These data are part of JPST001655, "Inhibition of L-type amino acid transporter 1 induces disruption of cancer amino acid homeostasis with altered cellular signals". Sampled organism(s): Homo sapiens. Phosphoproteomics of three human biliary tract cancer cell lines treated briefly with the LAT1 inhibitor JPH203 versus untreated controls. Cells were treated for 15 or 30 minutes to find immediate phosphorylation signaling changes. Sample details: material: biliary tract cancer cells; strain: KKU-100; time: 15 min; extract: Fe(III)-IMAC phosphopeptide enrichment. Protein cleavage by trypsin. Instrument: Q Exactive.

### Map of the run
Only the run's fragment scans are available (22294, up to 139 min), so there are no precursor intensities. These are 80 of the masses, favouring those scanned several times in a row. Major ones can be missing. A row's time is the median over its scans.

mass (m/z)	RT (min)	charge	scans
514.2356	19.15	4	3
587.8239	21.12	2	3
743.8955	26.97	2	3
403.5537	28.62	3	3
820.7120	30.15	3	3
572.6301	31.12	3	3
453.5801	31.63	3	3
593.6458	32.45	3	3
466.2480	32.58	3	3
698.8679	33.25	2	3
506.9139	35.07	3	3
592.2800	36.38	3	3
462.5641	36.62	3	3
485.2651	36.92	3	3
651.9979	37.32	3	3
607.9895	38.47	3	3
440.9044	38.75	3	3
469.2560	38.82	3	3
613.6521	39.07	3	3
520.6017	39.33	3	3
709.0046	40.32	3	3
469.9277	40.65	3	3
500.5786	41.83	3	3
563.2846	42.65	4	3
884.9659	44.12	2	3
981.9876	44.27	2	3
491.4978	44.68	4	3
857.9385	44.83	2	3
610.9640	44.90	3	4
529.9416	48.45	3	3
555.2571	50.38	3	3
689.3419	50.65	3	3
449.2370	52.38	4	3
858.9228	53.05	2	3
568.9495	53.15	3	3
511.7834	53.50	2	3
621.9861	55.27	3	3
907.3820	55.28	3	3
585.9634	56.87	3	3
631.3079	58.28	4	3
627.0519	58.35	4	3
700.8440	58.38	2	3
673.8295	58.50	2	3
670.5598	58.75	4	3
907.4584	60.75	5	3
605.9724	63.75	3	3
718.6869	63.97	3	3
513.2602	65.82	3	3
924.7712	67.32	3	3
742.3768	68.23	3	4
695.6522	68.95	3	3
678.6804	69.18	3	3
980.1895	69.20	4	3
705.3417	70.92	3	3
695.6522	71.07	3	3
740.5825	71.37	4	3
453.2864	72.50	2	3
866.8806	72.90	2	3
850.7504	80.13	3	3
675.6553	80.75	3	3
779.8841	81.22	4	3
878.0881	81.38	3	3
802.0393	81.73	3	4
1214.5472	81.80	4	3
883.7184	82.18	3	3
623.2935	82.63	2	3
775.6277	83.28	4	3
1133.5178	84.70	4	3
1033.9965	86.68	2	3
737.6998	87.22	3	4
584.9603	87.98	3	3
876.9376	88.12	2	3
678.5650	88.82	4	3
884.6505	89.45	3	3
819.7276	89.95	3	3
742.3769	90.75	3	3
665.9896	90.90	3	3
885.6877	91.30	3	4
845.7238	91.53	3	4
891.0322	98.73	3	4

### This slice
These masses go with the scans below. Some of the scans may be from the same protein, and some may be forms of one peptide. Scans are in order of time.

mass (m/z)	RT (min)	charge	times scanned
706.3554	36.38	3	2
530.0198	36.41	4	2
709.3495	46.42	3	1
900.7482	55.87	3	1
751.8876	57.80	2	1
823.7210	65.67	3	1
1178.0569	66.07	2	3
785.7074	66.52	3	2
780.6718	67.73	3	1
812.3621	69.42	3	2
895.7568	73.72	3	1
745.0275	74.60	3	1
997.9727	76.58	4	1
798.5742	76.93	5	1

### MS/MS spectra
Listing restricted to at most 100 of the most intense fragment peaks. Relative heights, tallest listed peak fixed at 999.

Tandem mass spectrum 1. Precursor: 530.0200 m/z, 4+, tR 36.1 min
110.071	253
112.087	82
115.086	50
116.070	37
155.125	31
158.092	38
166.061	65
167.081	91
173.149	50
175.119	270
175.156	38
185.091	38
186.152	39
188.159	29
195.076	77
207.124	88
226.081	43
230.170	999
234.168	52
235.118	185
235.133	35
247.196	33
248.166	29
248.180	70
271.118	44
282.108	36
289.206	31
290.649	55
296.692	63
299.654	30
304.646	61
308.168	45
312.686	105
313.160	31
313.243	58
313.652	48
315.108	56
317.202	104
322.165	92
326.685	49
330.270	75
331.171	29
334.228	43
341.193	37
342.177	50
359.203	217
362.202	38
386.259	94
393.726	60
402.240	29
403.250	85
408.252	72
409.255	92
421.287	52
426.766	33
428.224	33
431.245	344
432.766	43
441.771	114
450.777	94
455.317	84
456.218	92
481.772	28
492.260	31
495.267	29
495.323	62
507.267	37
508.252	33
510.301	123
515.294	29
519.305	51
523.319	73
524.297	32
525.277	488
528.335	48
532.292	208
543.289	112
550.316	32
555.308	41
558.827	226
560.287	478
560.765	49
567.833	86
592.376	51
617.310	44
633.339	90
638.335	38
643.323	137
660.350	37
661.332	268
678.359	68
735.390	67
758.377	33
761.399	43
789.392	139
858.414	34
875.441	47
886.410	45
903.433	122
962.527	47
Candidates:
- [TMT6plex]-SNETQNPHK[TMT6plex]PS[Phospho]PSR: near certain
Source protein: DNA-directed primase/polymerase protein (PRIMPOL, Q96LW4)
Annotated peaks: Imm-H = 110.071, Imm-R-17 = 112.087, y1-17 = 158.092, internal PS-18 = 167.081, y1 = 175.119, internal PS = 185.091, internal PH-28 = 207.124, whole tag = 230.170, internal PH = 235.118, a1 = 289.206, b1 = 317.202, y3-18 = 341.193, y3-17 = 342.177, y3 = 359.203, a2 = 403.250, y4-98 = 428.224, b2 = 431.245, y6-98(2+) = 441.771, internal K[TMT6plex]P = 455.317, internal HK[TMT6plex] = 495.323, y7-98(2+) = 510.301, y5-98 = 525.277, a3 = 532.292, y8-98(2+) = 558.827, b3 = 560.287, b8-17(2+) = 560.765, internal PHK[TMT6plex] = 592.376, a4 = 633.339, b4-18 = 643.323, b4 = 661.332, a5 = 761.399, b5 = 789.392, a6 = 875.441, b6-17 = 886.410, b6 = 903.433

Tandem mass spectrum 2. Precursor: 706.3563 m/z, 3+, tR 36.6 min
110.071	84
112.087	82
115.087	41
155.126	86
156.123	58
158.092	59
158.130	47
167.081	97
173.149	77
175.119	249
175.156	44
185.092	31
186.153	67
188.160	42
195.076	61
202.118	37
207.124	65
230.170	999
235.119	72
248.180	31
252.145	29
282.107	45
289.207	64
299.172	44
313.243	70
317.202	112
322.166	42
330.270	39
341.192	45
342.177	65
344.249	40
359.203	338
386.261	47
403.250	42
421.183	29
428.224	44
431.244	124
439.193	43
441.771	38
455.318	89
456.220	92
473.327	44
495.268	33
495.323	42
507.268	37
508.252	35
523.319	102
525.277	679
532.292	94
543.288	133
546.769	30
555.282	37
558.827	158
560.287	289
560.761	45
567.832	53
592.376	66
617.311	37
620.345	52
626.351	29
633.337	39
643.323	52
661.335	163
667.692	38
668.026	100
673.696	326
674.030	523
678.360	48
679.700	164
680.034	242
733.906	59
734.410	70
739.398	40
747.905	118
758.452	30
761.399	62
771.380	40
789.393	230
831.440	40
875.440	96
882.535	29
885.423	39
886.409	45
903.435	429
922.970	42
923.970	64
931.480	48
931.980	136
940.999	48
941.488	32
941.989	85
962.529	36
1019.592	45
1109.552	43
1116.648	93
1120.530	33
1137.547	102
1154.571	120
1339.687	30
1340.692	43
The same neutral mass as scan 1, in a different charge state. Shared peaks include that scan's b1, b2, b3, b4, b5, b6, y1 and y3.
Candidates:
- [TMT6plex]-SNETQNPHK[TMT6plex]PS[Phospho]PSR: near certain
Source protein: DNA-directed primase/polymerase protein (PRIMPOL, Q96LW4)
Annotated peaks: Imm-H = 110.071, Imm-R-17 = 112.087, y1-17 = 158.092, internal PS-18 = 167.081, y1 = 175.119, internal PS = 185.092, internal PH-28 = 207.124, whole tag = 230.170, internal PH = 235.119, a1 = 289.207, b1 = 317.202, y3-18 = 341.192, y3-17 = 342.177, y3 = 359.203, a2 = 403.250, y4-98 = 428.224, b2 = 431.244, y6-98(2+) = 441.771, internal K[TMT6plex]P = 455.318, internal HK[TMT6plex] = 495.323, y5-98 = 525.277, a3 = 532.292, y8-98(2+) = 558.827, b3 = 560.287, b8-17(2+) = 560.761, internal PHK[TMT6plex] = 592.376, a4 = 633.337, b4-18 = 643.323, b4 = 661.335, precursor-98(3+) = 673.696, precursor-98(3+) iso1 = 674.030, b9-17(2+) = 739.398, b9(2+) = 747.905, a5 = 761.399, b5-18 = 771.380, b5 = 789.393, a6 = 875.440, y6-98 = 882.535, b6-18 = 885.423, b6-17 = 886.409, b6 = 903.435, y7-98 = 1019.592, a8 = 1109.552, y8-98 = 1116.648, b8-17 = 1120.530, b8 = 1137.547

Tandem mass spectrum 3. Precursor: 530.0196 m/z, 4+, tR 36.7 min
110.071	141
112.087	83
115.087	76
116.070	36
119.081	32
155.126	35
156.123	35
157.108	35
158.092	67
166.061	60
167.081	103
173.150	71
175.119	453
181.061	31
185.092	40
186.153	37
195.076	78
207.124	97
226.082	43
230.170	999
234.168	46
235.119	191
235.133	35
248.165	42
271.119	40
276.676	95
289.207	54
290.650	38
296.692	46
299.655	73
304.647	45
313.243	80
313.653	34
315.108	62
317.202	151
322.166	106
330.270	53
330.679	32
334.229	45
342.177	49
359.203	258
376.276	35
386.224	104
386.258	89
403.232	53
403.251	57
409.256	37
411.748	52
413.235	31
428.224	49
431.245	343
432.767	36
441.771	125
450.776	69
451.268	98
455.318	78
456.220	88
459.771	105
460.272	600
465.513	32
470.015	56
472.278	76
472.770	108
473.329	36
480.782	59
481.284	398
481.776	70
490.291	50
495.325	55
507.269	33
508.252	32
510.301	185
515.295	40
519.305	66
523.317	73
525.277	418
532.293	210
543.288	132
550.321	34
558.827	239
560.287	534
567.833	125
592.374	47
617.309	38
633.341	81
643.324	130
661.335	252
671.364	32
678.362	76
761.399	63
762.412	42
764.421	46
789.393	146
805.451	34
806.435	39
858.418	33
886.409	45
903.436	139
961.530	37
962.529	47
Same precursor as scan 1. The peaks in common include scan 1's b1, b2, b3, b4, b5, b6, y1 and y3.
Candidates:
- [TMT6plex]-SNETQNPHK[TMT6plex]PS[Phospho]PSR: near certain
Source protein: DNA-directed primase/polymerase protein (PRIMPOL, Q96LW4)
Annotated peaks: Imm-H = 110.071, Imm-R-17 = 112.087, y1-18 = 157.108, y1-17 = 158.092, y1 = 175.119, whole tag = 230.170, a1 = 289.207, b1 = 317.202, y3-17 = 342.177, y3 = 359.203, a2 = 403.251, b2-18 = 413.235, y4-98 = 428.224, b2 = 431.245, y6-98(2+) = 441.771, y7-98(2+) = 510.301, y5-98 = 525.277, a3 = 532.293, y8-98(2+) = 558.827, b3 = 560.287, internal PHK[TMT6plex] = 592.374, a4 = 633.341, b4-18 = 643.324, b4 = 661.335, a5 = 761.399, b5 = 789.393, b6-17 = 886.409, b6 = 903.436

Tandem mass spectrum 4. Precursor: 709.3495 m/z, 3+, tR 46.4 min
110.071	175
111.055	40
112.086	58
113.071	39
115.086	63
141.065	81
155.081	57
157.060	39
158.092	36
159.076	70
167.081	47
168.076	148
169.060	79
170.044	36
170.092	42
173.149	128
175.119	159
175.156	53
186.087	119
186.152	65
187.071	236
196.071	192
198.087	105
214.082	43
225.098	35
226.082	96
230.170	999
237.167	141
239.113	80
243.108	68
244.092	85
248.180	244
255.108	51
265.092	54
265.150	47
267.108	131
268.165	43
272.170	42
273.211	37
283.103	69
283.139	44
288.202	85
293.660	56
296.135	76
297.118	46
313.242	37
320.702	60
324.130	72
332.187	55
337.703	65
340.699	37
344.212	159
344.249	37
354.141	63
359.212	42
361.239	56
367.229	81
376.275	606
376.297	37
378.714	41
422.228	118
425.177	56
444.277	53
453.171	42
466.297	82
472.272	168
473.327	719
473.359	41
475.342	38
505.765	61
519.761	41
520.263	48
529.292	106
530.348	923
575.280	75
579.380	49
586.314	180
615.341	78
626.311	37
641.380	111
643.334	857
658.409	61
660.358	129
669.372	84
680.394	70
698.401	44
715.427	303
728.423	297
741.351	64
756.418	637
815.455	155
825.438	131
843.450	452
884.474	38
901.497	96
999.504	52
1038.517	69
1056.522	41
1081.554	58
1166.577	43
Candidates:
- [TMT6plex]-NQGGGLSSS[Phospho]GAGEGQGPK[TMT6plex]: likely
- [TMT6plex]-NQGGGLSS[Phospho]SGAGEGQGPK[TMT6plex]: long shot
Source protein: Bifunctional glutamate/proline--tRNA ligase (EPRS1, P07814)
Annotated peaks for the first candidate: internal GP = 155.081, internal QG-28 = 158.092, internal GE-28 = 159.076, internal GE-18 = 169.060, internal QG = 186.087, internal GE = 187.071, internal GEG-18 = 226.082, whole tag = 230.170, y2(2+) = 237.167, internal QGG = 243.108, internal GEG = 244.092, internal QGP = 283.139, b1 = 344.212, y1 = 376.275, a2 = 444.277, b2 = 472.272, y2 = 473.327, b3 = 529.292, y3 = 530.348, b4 = 586.314, a5 = 615.341, b5-17 = 626.311, y4-17 = 641.380, b5 = 643.334, y4 = 658.409, y5-17 = 698.401, y5 = 715.427, a6 = 728.423, b6 = 756.418, a7 = 815.455, b7-18 = 825.438, b7 = 843.450, y7-17 = 884.474, y7 = 901.497, b9-98 = 999.504, b10-98 = 1056.522

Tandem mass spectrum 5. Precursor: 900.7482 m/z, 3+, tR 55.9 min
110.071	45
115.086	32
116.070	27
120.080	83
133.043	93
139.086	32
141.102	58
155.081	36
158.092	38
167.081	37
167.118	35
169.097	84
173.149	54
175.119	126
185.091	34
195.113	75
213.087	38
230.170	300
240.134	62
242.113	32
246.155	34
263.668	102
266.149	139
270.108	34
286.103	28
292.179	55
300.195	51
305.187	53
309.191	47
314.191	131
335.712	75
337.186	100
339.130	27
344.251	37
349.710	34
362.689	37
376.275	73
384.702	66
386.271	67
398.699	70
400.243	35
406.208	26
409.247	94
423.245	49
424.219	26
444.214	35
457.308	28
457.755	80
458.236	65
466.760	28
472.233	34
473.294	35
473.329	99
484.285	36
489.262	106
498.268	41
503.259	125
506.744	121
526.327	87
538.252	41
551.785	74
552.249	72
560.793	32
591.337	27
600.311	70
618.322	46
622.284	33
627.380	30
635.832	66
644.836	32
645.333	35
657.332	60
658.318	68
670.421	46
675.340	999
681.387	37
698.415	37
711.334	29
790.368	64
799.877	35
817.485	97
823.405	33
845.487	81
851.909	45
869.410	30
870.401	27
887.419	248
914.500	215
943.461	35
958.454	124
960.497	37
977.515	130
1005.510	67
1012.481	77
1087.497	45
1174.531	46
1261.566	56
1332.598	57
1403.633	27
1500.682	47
Candidates:
- [TMT6plex]-RAS[Phospho]TAFC[Carbamidomethyl]PPAASSEAPDGPSSTAR: very likely
Source protein: Membrane-associated phosphatidylinositol transfer protein 1 (PITPNM1, O00562)
Annotated peaks: Imm-F = 120.080, Imm-C(cam) = 133.043, internal PA-28 = 141.102, internal GP = 155.081, y1-17 = 158.092, internal PS-18 = 167.081, internal PP-28 = 167.118, internal PA = 169.097, y1 = 175.119, internal PS = 185.091, internal PP = 195.113, internal PD = 213.087, whole tag = 230.170, internal PAA = 240.134, internal GPS = 242.113, y2 = 246.155, b3-98(2+) = 263.668, internal PPA = 266.149, internal PDG = 270.108, b4-98(2+) = 314.191, internal PPAA = 337.186, b5-98(2+) = 349.710, b1 = 386.271, b5(2+) = 398.699, b6-98(2+) = 423.245, internal PPAAS = 424.219, y9(2+) = 444.214, b2 = 457.308, b6(2+) = 472.233, y5-18 = 503.259, b3-98 = 526.327, b8-98(2+) = 551.785, b7(2+) = 552.249, y6-18 = 600.311, y6 = 618.322, y13-18(2+) = 622.284, b4-98 = 627.380, b10-98(2+) = 635.832, y7-18 = 657.332, y7-17 = 658.318, y7 = 675.340, b5-98 = 698.415, b11-18(2+) = 711.334, y8 = 790.368, b6-98 = 845.487, y9-18 = 869.410, y9-17 = 870.401, y9 = 887.419, b6 = 943.461, y10 = 958.454, b7-98 = 1005.510, y11 = 1087.497, y12 = 1174.531, y13 = 1261.566, y14 = 1332.598, y15 = 1403.633, y16 = 1500.682

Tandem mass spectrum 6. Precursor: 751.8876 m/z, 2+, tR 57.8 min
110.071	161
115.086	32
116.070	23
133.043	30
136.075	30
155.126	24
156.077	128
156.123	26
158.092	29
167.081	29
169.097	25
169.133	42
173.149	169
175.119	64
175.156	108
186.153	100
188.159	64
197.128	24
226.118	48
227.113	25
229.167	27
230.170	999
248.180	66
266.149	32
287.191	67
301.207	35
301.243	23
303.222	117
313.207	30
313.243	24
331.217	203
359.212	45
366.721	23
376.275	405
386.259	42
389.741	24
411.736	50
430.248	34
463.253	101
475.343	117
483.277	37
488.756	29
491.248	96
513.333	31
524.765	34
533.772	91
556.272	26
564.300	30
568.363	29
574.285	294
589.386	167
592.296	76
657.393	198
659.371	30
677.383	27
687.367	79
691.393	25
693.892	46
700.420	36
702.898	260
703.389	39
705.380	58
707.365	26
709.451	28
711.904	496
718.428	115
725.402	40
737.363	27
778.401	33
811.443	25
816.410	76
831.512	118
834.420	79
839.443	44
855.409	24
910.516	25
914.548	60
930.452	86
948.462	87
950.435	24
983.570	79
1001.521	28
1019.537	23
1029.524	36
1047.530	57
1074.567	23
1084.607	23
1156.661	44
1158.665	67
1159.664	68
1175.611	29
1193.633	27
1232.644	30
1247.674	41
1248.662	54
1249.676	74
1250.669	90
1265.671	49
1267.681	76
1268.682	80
Candidates:
- [TMT6plex]-TC[Carbamidomethyl]T[Phospho]LENVK[TMT6plex]: near certain
Source protein: Glutamine--fructose-6-phosphate aminotransferase [isomerizing] 2 (GFPT2, O94808)
Annotated peaks: Imm-C(cam) = 133.043, whole tag = 230.170, a1 = 303.222, b1 = 331.217, y1 = 376.275, a2 = 463.253, y2 = 475.343, b2 = 491.248, b3-98 = 574.285, y3 = 589.386, b4-98 = 687.367, y4-18 = 700.420, precursor-98(2+) = 702.898, y4 = 718.428, b5-98 = 816.410, y5 = 831.512, y6-98 = 914.548, b6-98 = 930.452, b7-98 = 1029.524

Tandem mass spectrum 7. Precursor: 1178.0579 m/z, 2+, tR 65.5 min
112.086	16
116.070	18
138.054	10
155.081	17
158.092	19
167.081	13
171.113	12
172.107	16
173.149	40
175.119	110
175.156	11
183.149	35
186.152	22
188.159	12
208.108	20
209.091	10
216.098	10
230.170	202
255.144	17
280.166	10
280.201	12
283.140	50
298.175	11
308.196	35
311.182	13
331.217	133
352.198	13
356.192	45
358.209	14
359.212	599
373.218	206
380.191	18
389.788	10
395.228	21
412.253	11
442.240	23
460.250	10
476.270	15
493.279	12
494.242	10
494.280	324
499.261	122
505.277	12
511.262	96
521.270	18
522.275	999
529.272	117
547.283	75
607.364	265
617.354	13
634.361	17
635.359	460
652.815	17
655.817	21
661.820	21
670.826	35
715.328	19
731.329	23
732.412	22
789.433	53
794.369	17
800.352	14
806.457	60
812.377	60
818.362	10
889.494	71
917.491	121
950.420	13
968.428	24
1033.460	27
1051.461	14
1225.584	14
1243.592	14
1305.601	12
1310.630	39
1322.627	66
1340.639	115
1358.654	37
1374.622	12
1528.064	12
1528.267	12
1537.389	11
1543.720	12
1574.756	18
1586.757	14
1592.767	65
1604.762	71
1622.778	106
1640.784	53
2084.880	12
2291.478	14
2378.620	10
Candidates:
- [TMT6plex]-EYIPGQPPLSQSS[Phospho]DSSPTR: toss-up
- [TMT6plex]-EYIPGQPPLSQS[Phospho]SDSSPTR: long shot
- [TMT6plex]-EYIPGQPPLSQSSDS[Phospho]SPTR: long shot
- [TMT6plex]-EYIPGQPPLSQSSDSS[Phospho]PTR: long shot
Source protein: Bifunctional glutamate/proline--tRNA ligase (EPRS1, P07814)
Annotated peaks for the first candidate: Imm-R-17 = 112.086, internal PG = 155.081, y1-17 = 158.092, y1 = 175.119, internal SQ = 216.098, whole tag = 230.170, internal PLS-18 = 280.166, internal PGQ = 283.140, internal PLS = 298.175, internal PPL = 308.196, a1 = 331.217, y3-17 = 356.192, b1 = 359.212, y3 = 373.218, internal PGQP = 380.191, internal PPLS = 395.228, y4-18 = 442.240, y4 = 460.250, a2 = 494.280, b2 = 522.275, y5-18 = 529.272, y5 = 547.283, a3 = 607.364, b3-18 = 617.354, b3 = 635.359, y13-98(2+) = 670.826, y7-98 = 731.329, b4 = 732.412, b5 = 789.433, y8-98 = 818.362, a6 = 889.494, b6 = 917.491, y10-98 = 1033.460, y12-98 = 1243.592, y13-98 = 1340.639, y16-98 = 1622.778

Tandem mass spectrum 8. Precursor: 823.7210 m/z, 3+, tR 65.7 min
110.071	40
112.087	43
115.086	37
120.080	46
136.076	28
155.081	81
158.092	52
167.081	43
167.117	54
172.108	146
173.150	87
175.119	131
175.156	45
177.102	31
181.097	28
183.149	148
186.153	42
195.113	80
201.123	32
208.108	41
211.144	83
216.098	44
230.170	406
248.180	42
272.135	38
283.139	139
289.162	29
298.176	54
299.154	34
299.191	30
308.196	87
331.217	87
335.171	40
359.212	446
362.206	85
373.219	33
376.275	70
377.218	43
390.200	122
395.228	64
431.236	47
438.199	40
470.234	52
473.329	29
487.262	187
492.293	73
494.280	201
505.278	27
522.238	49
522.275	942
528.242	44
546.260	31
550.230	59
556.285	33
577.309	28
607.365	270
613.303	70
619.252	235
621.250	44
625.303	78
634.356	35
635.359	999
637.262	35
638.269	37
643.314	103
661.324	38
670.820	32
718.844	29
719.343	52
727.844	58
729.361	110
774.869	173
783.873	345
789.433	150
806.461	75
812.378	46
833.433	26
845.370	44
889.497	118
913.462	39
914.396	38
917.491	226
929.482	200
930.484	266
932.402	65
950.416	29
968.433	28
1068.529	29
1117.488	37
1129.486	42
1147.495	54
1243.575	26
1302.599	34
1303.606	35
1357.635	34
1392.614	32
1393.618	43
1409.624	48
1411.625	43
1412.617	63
Candidates:
- [TMT6plex]-EYIPGQPPLSQSSDSS[Phospho]PTRN: likely
- [TMT6plex]-EYIPGQPPLSQSS[Phospho]DSSPTRN: long shot
- [TMT6plex]-EYIPGQPPLSQSSDS[Phospho]SPTRN: long shot
Source protein: Bifunctional glutamate/proline--tRNA ligase (EPRS1, P07814)
Annotated peaks for the first candidate: Imm-R-17 = 112.087, Imm-Y = 136.076, internal PG = 155.081, internal PP-28 = 167.117, internal IP-28 = 183.149, internal PP = 195.113, internal LS = 201.123, internal IP = 211.144, internal SQ = 216.098, whole tag = 230.170, y2-17 = 272.135, internal PGQ = 283.139, y2 = 289.162, internal PLS = 298.176, internal PPL = 308.196, a1 = 331.217, b1 = 359.212, internal PPLS = 395.228, y4-17 = 470.234, y4 = 487.262, a2 = 494.280, b2 = 522.275, y5-98 = 556.285, a3 = 607.365, b3 = 635.359, y6-98 = 643.314, y14-98(2+) = 727.844, b5 = 789.433, y8-98 = 845.370, a6 = 889.497, b6 = 917.491, y9-98 = 932.402, y11-98 = 1147.495, y13-98 = 1357.635

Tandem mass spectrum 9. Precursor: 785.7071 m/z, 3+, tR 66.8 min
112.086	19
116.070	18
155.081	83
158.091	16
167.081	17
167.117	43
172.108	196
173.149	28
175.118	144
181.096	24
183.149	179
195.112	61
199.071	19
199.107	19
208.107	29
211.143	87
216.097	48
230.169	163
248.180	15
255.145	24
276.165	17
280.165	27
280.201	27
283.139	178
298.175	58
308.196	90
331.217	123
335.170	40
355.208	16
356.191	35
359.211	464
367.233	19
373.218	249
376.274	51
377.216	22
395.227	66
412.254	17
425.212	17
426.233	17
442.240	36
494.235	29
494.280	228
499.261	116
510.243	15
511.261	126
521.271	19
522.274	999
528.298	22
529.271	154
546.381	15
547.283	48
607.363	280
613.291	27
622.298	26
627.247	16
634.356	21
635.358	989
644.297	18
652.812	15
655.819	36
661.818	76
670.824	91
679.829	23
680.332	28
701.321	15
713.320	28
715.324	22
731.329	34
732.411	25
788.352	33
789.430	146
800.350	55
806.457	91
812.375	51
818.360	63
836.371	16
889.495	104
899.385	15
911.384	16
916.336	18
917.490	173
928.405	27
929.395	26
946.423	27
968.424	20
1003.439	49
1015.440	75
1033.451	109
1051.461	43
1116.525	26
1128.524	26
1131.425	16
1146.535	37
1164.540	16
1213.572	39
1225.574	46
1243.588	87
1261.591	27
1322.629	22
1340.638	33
Candidates:
- [TMT6plex]-EYIPGQPPLSQSSDSS[Phospho]PTR: very likely
- [TMT6plex]-EYIPGQPPLSQSSDS[Phospho]SPTR: long shot
Source protein: Bifunctional glutamate/proline--tRNA ligase (EPRS1, P07814)
Annotated peaks for the first candidate: Imm-R-17 = 112.086, internal PG = 155.081, y1-17 = 158.091, internal PP-28 = 167.117, y1 = 175.118, internal PT-18 = 181.096, internal IP-28 = 183.149, internal PP = 195.112, internal PT = 199.107, internal IP = 211.143, internal SQ = 216.097, whole tag = 230.169, y2 = 276.165, internal PLS-18 = 280.165, internal PGQ = 283.139, internal PLS = 298.175, internal PPL = 308.196, a1 = 331.217, y3-18 = 355.208, y3-17 = 356.191, b1 = 359.211, y3 = 373.218, internal PPLS = 395.227, internal PLSQ = 426.233, y4-98 = 442.240, a2 = 494.280, b2 = 522.274, y5-98 = 529.271, a3 = 607.363, y12-98(2+) = 622.298, y5 = 627.247, b3 = 635.358, y6-98 = 644.297, y13-98(2+) = 670.824, y7-98 = 731.329, b4 = 732.411, b5 = 789.430, y8-98 = 818.360, a6 = 889.495, y8 = 916.336, b6 = 917.490, y9-98 = 946.423, y10-98 = 1033.451, y10 = 1131.425, y11-98 = 1146.535, y12-98 = 1243.588, y13-98 = 1340.638

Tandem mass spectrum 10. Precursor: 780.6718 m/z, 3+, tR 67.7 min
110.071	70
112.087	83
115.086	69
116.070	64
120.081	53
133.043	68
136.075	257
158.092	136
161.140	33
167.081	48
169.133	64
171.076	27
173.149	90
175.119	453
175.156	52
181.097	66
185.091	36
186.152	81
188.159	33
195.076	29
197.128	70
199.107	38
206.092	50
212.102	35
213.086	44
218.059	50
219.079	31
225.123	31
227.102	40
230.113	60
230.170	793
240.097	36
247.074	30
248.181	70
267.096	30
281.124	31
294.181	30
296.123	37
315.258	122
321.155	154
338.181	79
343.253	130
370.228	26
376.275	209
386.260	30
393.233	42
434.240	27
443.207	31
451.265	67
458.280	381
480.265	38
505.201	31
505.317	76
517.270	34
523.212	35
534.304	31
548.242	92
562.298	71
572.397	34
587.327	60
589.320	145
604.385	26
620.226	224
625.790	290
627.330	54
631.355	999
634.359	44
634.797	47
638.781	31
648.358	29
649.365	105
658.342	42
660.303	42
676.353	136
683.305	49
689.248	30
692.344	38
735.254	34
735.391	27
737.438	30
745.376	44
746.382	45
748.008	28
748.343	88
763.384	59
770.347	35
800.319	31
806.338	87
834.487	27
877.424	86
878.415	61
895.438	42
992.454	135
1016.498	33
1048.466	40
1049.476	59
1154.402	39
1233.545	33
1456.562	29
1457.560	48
Candidates:
- [TMT6plex]-IDMSSNN[Deamidated]GC[Carbamidomethyl]MRDPT[Phospho]LYR: very likely
Source protein: Bifunctional glutamate/proline--tRNA ligase (EPRS1, P07814)
Annotated peaks: Imm-R-17 = 112.087, Imm-C(cam) = 133.043, Imm-Y = 136.075, y1-17 = 158.092, y1 = 175.119, internal DP-28 = 185.091, internal DP = 213.086, internal GC[Carbamidomethyl] = 218.059, internal MS = 219.079, whole tag = 230.170, internal DM = 247.074, a1 = 315.258, y2-17 = 321.155, y2 = 338.181, b1 = 343.253, y3-17 = 434.240, y3 = 451.265, b2 = 458.280, internal GC[Carbamidomethyl]MR = 505.201, y4-98 = 534.304, b3 = 589.320, y10-98(2+) = 625.790, y5-98 = 631.355, a4 = 648.358, b4-18 = 658.342, b4 = 676.353, y11-98(2+) = 683.305, a5 = 735.391, b5-18 = 745.376, y6-98 = 746.382, precursor-98(3+) = 748.008, b5 = 763.384, b12(2+) = 806.338, b6 = 877.424, b7 = 992.454, b8 = 1049.476

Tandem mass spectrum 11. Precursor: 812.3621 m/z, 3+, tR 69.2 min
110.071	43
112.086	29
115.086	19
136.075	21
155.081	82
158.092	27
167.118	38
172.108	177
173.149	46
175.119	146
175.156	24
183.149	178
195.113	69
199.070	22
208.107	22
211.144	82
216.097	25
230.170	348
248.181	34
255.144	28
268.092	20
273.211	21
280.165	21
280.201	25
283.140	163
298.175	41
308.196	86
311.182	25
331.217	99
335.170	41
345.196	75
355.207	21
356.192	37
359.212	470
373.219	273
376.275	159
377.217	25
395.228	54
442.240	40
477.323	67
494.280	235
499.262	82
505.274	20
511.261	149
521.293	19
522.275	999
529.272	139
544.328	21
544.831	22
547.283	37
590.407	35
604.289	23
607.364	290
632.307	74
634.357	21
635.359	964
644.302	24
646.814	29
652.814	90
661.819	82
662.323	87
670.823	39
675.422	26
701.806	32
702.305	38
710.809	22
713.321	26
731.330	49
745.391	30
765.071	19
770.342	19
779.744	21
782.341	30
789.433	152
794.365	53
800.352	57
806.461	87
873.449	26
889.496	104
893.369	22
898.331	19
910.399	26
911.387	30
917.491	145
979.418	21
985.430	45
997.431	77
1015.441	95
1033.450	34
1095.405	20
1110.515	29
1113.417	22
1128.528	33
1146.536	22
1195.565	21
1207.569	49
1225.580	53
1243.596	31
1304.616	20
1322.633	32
Against scan 9, the neutral mass is about 79.97 Da heavier. Recurring here: scan 9's b1, b2, b3, b5, b6, y1 and y3.
Candidates:
- [TMT6plex]-EYIPGQPPLSQS[Phospho]SDSS[Phospho]PTR: likely
- [TMT6plex]-EYIPGQPPLS[Phospho]QSSDSS[Phospho]PTR: long shot
Source protein: Bifunctional glutamate/proline--tRNA ligase (EPRS1, P07814)
Annotated peaks for the first candidate: Imm-R-17 = 112.086, Imm-Y = 136.075, internal PG = 155.081, y1-17 = 158.092, internal PP-28 = 167.118, y1 = 175.119, internal IP-28 = 183.149, internal PP = 195.113, internal IP = 211.144, internal SQ = 216.097, whole tag = 230.170, internal PLS-18 = 280.165, internal PGQ = 283.140, internal PLS = 298.175, internal PPL = 308.196, a1 = 331.217, y3-18 = 355.207, y3-17 = 356.192, b1 = 359.212, y3 = 373.219, internal PPLS = 395.228, y4-98 = 442.240, a2 = 494.280, b2 = 522.275, y5-98 = 529.272, a3 = 607.364, b3 = 635.359, y6-98 = 644.302, y13-98(2+) = 710.809, y7-98 = 731.330, b5 = 789.433, a6 = 889.496, y8-98 = 898.331, b6 = 917.491, y10-98 = 1113.417

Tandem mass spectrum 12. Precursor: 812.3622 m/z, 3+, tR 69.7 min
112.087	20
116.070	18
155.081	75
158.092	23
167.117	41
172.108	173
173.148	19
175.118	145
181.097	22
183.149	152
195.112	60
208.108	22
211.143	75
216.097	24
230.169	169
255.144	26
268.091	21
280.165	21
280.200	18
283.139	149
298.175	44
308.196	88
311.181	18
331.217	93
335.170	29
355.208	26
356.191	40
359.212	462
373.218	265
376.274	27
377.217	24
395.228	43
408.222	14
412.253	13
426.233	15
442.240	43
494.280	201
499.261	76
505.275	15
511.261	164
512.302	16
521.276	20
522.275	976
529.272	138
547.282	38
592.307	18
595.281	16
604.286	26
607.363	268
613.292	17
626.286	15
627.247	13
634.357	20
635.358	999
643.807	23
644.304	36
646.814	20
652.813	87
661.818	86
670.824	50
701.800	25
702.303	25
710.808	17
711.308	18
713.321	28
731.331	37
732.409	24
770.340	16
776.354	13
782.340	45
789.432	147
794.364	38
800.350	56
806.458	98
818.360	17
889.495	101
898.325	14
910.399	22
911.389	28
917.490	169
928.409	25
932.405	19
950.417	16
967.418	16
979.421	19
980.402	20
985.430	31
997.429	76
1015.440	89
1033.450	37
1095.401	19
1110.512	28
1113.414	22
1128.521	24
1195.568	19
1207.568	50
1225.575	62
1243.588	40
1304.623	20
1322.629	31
Relative to scan 9, the neutral mass is about 79.97 Da heavier. The peaks in common include scan 9's b2, b3, b4, b5, b6, y1, y3 and y5.
Candidates:
- [TMT6plex]-EYIPGQPPLS[Phospho]QSSDSS[Phospho]PTR: likely
- [TMT6plex]-EYIPGQPPLSQS[Phospho]SDSS[Phospho]PTR: long shot
Source protein: Bifunctional glutamate/proline--tRNA ligase (EPRS1, P07814)
Annotated peaks for the first candidate: Imm-R-17 = 112.087, internal PG = 155.081, y1-17 = 158.092, internal PP-28 = 167.117, y1 = 175.118, internal IP-28 = 183.149, internal PP = 195.112, internal IP = 211.143, internal QS = 216.097, whole tag = 230.169, internal PGQ = 283.139, internal PPL = 308.196, a1 = 331.217, y3-18 = 355.208, y3-17 = 356.191, b1 = 359.212, y3 = 373.218, y4-98 = 442.240, a2 = 494.280, b2 = 522.275, y5-98 = 529.272, a3 = 607.363, y5 = 627.247, b3 = 635.358, y6-98 = 644.304, y13-98(2+) = 710.808, y13-98(2+) iso1 = 711.308, y7-98 = 731.331, b4 = 732.409, b5 = 789.432, y8-98 = 818.360, a6 = 889.495, y8-18 = 898.325, b6 = 917.490, y10-98 = 1113.414

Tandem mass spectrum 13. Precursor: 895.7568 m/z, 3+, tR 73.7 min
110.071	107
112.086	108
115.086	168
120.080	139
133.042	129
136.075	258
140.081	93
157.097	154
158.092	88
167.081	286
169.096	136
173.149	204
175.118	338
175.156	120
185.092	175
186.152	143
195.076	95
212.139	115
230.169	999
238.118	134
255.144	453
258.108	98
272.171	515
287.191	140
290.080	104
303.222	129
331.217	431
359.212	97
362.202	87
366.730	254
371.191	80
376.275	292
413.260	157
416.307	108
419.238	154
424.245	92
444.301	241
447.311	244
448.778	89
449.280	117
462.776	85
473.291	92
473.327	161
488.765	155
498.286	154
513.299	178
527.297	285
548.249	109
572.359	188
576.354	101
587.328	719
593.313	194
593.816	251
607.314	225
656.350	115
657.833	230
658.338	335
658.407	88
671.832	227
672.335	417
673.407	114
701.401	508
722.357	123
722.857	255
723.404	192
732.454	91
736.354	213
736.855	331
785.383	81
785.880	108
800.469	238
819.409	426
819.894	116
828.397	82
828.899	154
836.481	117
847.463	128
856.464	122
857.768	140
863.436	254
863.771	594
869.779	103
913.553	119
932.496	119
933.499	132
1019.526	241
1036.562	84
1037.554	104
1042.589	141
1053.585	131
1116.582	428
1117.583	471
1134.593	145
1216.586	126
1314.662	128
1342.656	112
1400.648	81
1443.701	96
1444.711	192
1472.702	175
Candidates:
- [TMT6plex]-ERPQLAEC[Carbamidomethyl]EEPSIYS[Phospho]PAFPR: near certain
Source protein: Membrane-associated phosphatidylinositol transfer protein 1 (PITPNM1, O00562)
Annotated peaks: Imm-R-17 = 112.086, Imm-F = 120.080, Imm-C(cam) = 133.042, Imm-Y = 136.075, y1-17 = 158.092, y1 = 175.118, whole tag = 230.169, y2-17 = 255.144, y2 = 272.171, a1 = 331.217, b1 = 359.212, b4-17(2+) = 362.202, y3 = 419.238, b6(2+) = 462.776, b2-17 = 498.286, b7(2+) = 527.297, y5 = 587.328, b8(2+) = 607.314, y6-98 = 656.350, b9(2+) = 671.832, b4-17 = 723.404, b10(2+) = 736.354, b10(2+) iso1 = 736.855, y7-98 = 819.409, b12(2+) = 828.397, b12(2+) iso1 = 828.899, b5-17 = 836.481, y8-98 = 932.496, y8-98 iso1 = 933.499, y9-98 = 1019.526, b7-17 = 1036.562, b7 = 1053.585, y10-98 = 1116.582, y10-98 iso1 = 1117.583, a9 = 1314.662, b9 = 1342.656

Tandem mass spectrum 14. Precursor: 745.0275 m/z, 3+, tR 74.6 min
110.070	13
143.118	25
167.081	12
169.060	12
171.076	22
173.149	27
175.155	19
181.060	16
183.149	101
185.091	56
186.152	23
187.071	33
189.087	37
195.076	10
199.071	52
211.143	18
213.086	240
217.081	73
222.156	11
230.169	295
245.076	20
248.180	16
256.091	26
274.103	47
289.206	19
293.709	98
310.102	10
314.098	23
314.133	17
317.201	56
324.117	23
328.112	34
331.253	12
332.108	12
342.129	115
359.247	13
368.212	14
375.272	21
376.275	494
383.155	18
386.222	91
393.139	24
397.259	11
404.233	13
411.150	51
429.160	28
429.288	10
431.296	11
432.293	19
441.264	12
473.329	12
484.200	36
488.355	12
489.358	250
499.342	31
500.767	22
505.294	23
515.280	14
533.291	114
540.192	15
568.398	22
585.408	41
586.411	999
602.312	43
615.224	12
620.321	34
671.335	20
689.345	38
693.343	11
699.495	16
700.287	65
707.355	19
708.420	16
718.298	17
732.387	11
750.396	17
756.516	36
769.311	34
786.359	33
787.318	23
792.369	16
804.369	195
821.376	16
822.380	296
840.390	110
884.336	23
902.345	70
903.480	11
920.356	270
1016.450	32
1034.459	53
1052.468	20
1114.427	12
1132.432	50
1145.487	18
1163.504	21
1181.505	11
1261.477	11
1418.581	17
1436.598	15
Candidates:
- [TMT6plex]-SS[Phospho]FSSDPDESEGIPLK[TMT6plex]: very likely
Source protein: Isoform Short of Proliferation marker protein Ki-67 (MKI67, P46013-2)
Annotated peaks: internal EG-18 = 169.060, internal IP-28 = 183.149, internal DP-28 = 185.091, internal EG = 187.071, internal ES-28 = 189.087, internal ES-18 = 199.071, internal IP = 211.143, internal DP = 213.086, internal ES = 217.081, whole tag = 230.169, internal DE = 245.076, internal SEG-18 = 256.091, internal SEG = 274.103, a1 = 289.206, y3(2+) = 293.709, internal DES-18 = 314.098, b1 = 317.201, internal PDE-18 = 324.117, internal DPD = 328.112, internal DES = 332.108, internal PDE = 342.129, y1-17 = 359.247, y1 = 376.275, b2-98 = 386.222, internal PDES = 429.160, b2 = 484.200, y2 = 489.358, b3-98 = 533.291, y3-18 = 568.398, y3 = 586.411, internal PDESEG = 615.224, b4-98 = 620.321, y4 = 699.495, b4-18 = 700.287, b5-98 = 707.355, b4 = 718.298, y5 = 756.516, b5-18 = 787.318, b6-98 = 822.380, b6-18 = 902.345, b6 = 920.356, b8-98 = 1034.459, b8-18 = 1114.427, b8 = 1132.432, b9-98 = 1163.504, b9 = 1261.477, b12-98 = 1436.598

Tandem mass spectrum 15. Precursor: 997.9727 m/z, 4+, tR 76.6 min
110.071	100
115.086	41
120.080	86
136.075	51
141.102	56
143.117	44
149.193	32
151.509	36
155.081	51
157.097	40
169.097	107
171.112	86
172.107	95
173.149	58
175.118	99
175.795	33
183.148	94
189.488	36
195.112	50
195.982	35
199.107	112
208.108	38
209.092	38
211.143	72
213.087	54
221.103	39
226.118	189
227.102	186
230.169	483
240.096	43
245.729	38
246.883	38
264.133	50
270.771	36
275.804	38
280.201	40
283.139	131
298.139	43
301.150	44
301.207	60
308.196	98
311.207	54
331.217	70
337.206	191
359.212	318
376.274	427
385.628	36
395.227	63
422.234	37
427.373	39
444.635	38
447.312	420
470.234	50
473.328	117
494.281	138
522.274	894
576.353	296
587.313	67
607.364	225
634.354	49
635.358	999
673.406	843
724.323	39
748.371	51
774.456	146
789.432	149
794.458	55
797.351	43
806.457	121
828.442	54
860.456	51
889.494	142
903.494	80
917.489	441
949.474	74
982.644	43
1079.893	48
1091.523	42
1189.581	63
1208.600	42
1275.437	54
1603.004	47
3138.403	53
Candidates:
- [TMT6plex]-EYIPGQPPLS[Phospho]QSSDSS[Phospho]PTRNSEPAGLETPEAK[TMT6plex] selected as M+1: long shot
- [TMT6plex]-EYIPGQPPLSQSSDS[Phospho]S[Phospho]PTRNSEPAGLETPEAK[TMT6plex] selected as M+1: long shot
- [TMT6plex]-EYIPGQPPLSQSSDSS[Phospho]PTRNS[Phospho]EPAGLETPEAK[TMT6plex] selected as M+1: long shot
- [TMT6plex]-EYIPGQPPLSQSS[Phospho]DSS[Phospho]PTRNSEPAGLETPEAK[TMT6plex] selected as M+1: long shot
Source protein: Bifunctional glutamate/proline--tRNA ligase (EPRS1, P07814), if the peptide is right
Annotated peaks for the first candidate: Imm-Y = 136.075, internal PA-28 = 141.102, internal GL-28 = 143.117, internal PG = 155.081, internal PA = 169.097, internal GL = 171.112, internal IP-28 = 183.148, internal PP = 195.112, internal PT = 199.107, internal EP-18 = 209.092, internal IP = 211.143, internal QP = 226.118, internal EP = 227.102, whole tag = 230.169, internal PGQ = 283.139, internal EPA = 298.139, internal PPL = 308.196, a1 = 331.217, y4(2+) = 337.206, b1 = 359.212, y1 = 376.274, y2 = 447.312, a2 = 494.281, b2 = 522.274, y3 = 576.353, a3 = 607.364, b3 = 635.358, y4 = 673.406, y5 = 774.456, b5 = 789.432, a6 = 889.494, y6 = 903.494, b6 = 917.489

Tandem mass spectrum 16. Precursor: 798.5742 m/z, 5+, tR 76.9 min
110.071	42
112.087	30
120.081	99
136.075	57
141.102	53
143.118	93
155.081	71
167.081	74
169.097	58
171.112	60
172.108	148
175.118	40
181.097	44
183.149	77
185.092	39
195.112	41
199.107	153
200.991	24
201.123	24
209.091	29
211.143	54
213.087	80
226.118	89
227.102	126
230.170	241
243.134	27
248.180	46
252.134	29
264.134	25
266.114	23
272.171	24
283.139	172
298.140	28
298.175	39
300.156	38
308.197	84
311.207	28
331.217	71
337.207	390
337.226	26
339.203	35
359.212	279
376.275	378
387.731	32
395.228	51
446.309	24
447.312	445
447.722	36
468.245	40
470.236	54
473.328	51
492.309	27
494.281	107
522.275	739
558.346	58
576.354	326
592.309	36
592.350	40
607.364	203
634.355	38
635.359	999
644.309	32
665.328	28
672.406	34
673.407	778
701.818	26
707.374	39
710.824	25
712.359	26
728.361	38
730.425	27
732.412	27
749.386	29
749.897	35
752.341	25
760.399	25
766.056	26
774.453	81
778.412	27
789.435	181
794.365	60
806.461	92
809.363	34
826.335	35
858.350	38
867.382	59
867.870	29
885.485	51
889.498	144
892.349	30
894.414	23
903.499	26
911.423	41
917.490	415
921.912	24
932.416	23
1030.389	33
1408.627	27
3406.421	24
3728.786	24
Candidates:
- [TMT6plex]-EYIPGQPPLS[Phospho]QSSDSS[Phospho]PTRNSEPAGLETPEAK[TMT6plex] selected as M+1: long shot
- [TMT6plex]-EYIPGQPPLSQSSDSS[Phospho]PTRNS[Phospho]EPAGLETPEAK[TMT6plex] selected as M+1: long shot
- [TMT6plex]-EYIPGQPPLSQSS[Phospho]DSS[Phospho]PTRNSEPAGLETPEAK[TMT6plex] selected as M+1: long shot
- [TMT6plex]-EYIPGQPPLSQSSDS[Phospho]S[Phospho]PTRNSEPAGLETPEAK[TMT6plex] selected as M+1: long shot
Source protein: Bifunctional glutamate/proline--tRNA ligase (EPRS1, P07814), if the peptide is right
Annotated peaks for the first candidate: Imm-R-17 = 112.087, Imm-Y = 136.075, internal PA-28 = 141.102, internal GL-28 = 143.118, internal PG = 155.081, internal PA = 169.097, internal GL = 171.112, internal PT-18 = 181.097, internal IP-28 = 183.149, internal PP = 195.112, internal PT = 199.107, internal EP-18 = 209.091, internal IP = 211.143, internal QP = 226.118, internal EP = 227.102, whole tag = 230.170, internal LE = 243.134, internal PGQ = 283.139, internal EPA = 298.140, internal GLE = 300.156, internal PPL = 308.197, a1 = 331.217, y4(2+) = 337.207, internal PAGL = 339.203, b1 = 359.212, y1 = 376.275, y5(2+) = 387.731, y2 = 447.312, internal PAGLE = 468.245, a2 = 494.281, b2 = 522.275, y3-18 = 558.346, y3 = 576.354, a3 = 607.364, b3 = 635.359, y4 = 673.407, b4 = 732.412, y5 = 774.453, b5 = 789.435, y6-18 = 885.485, a6 = 889.498, y6 = 903.499, b6 = 917.490

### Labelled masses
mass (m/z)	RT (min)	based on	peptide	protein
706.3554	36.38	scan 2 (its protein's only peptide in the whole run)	[TMT6plex]-SNETQNPHK[TMT6plex]PS[Phospho]PSR	PRIMPOL (rests on one peptide)
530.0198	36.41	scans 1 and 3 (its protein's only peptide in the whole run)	[TMT6plex]-SNETQNPHK[TMT6plex]PS[Phospho]PSR	PRIMPOL (rests on one peptide)
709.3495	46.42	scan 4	[TMT6plex]-NQGGGLSSS[Phospho]GAGEGQGPK[TMT6plex] (site uncertain)	EPRS1
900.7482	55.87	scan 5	[TMT6plex]-RAS[Phospho]TAFC[Carbamidomethyl]PPAASSEAPDGPSSTAR	PITPNM1
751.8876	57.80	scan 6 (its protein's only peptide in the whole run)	[TMT6plex]-TC[Carbamidomethyl]T[Phospho]LENVK[TMT6plex]	GFPT2 (rests on one peptide)
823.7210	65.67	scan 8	[TMT6plex]-EYIPGQPPLSQSSDSS[Phospho]PTRN (site uncertain)	EPRS1
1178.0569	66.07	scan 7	[TMT6plex]-EYIPGQPPLSQSS[Phospho]DSSPTR (site uncertain)	EPRS1
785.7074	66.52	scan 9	[TMT6plex]-EYIPGQPPLSQSSDSS[Phospho]PTR (site uncertain)	EPRS1
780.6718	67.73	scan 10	[TMT6plex]-IDMSSNN[Deamidated]GC[Carbamidomethyl]MRDPT[Phospho]LYR	EPRS1
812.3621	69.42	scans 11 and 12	[TMT6plex]-EYIPGQPPLSQS[Phospho]SDSS[Phospho]PTR (site uncertain)	EPRS1
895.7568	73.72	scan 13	[TMT6plex]-ERPQLAEC[Carbamidomethyl]EEPSIYS[Phospho]PAFPR	PITPNM1
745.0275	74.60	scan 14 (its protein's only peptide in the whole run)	[TMT6plex]-SS[Phospho]FSSDPDESEGIPLK[TMT6plex]	MKI67 (rests on one peptide)
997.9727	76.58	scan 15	[TMT6plex]-EYIPGQPPLS[Phospho]QSSDSS[Phospho]PTRNSEPAGLETPEAK[TMT6plex] selected as M+1 (only a guess)	EPRS1, if the peptide is right
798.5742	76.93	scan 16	[TMT6plex]-EYIPGQPPLS[Phospho]QSSDSS[Phospho]PTRNSEPAGLETPEAK[TMT6plex] selected as M+1 (only a guess)	EPRS1, if the peptide is right

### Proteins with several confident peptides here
- Scans 4, 7, 8, 9, 10, 11 and 12: 4 peptides of Bifunctional glutamate/proline--tRNA ligase (EPRS1, P07814). These scans cover residues 342-358, 871-890 and 992-1009 of its 1512 residues. Scans 15 and 16 may belong here too.
- Scans 5 and 13: 2 peptides of Membrane-associated phosphatidylinositol transfer protein 1 (PITPNM1, O00562). These scans cover residues 662-685 and 882-901 of its 1244 residues.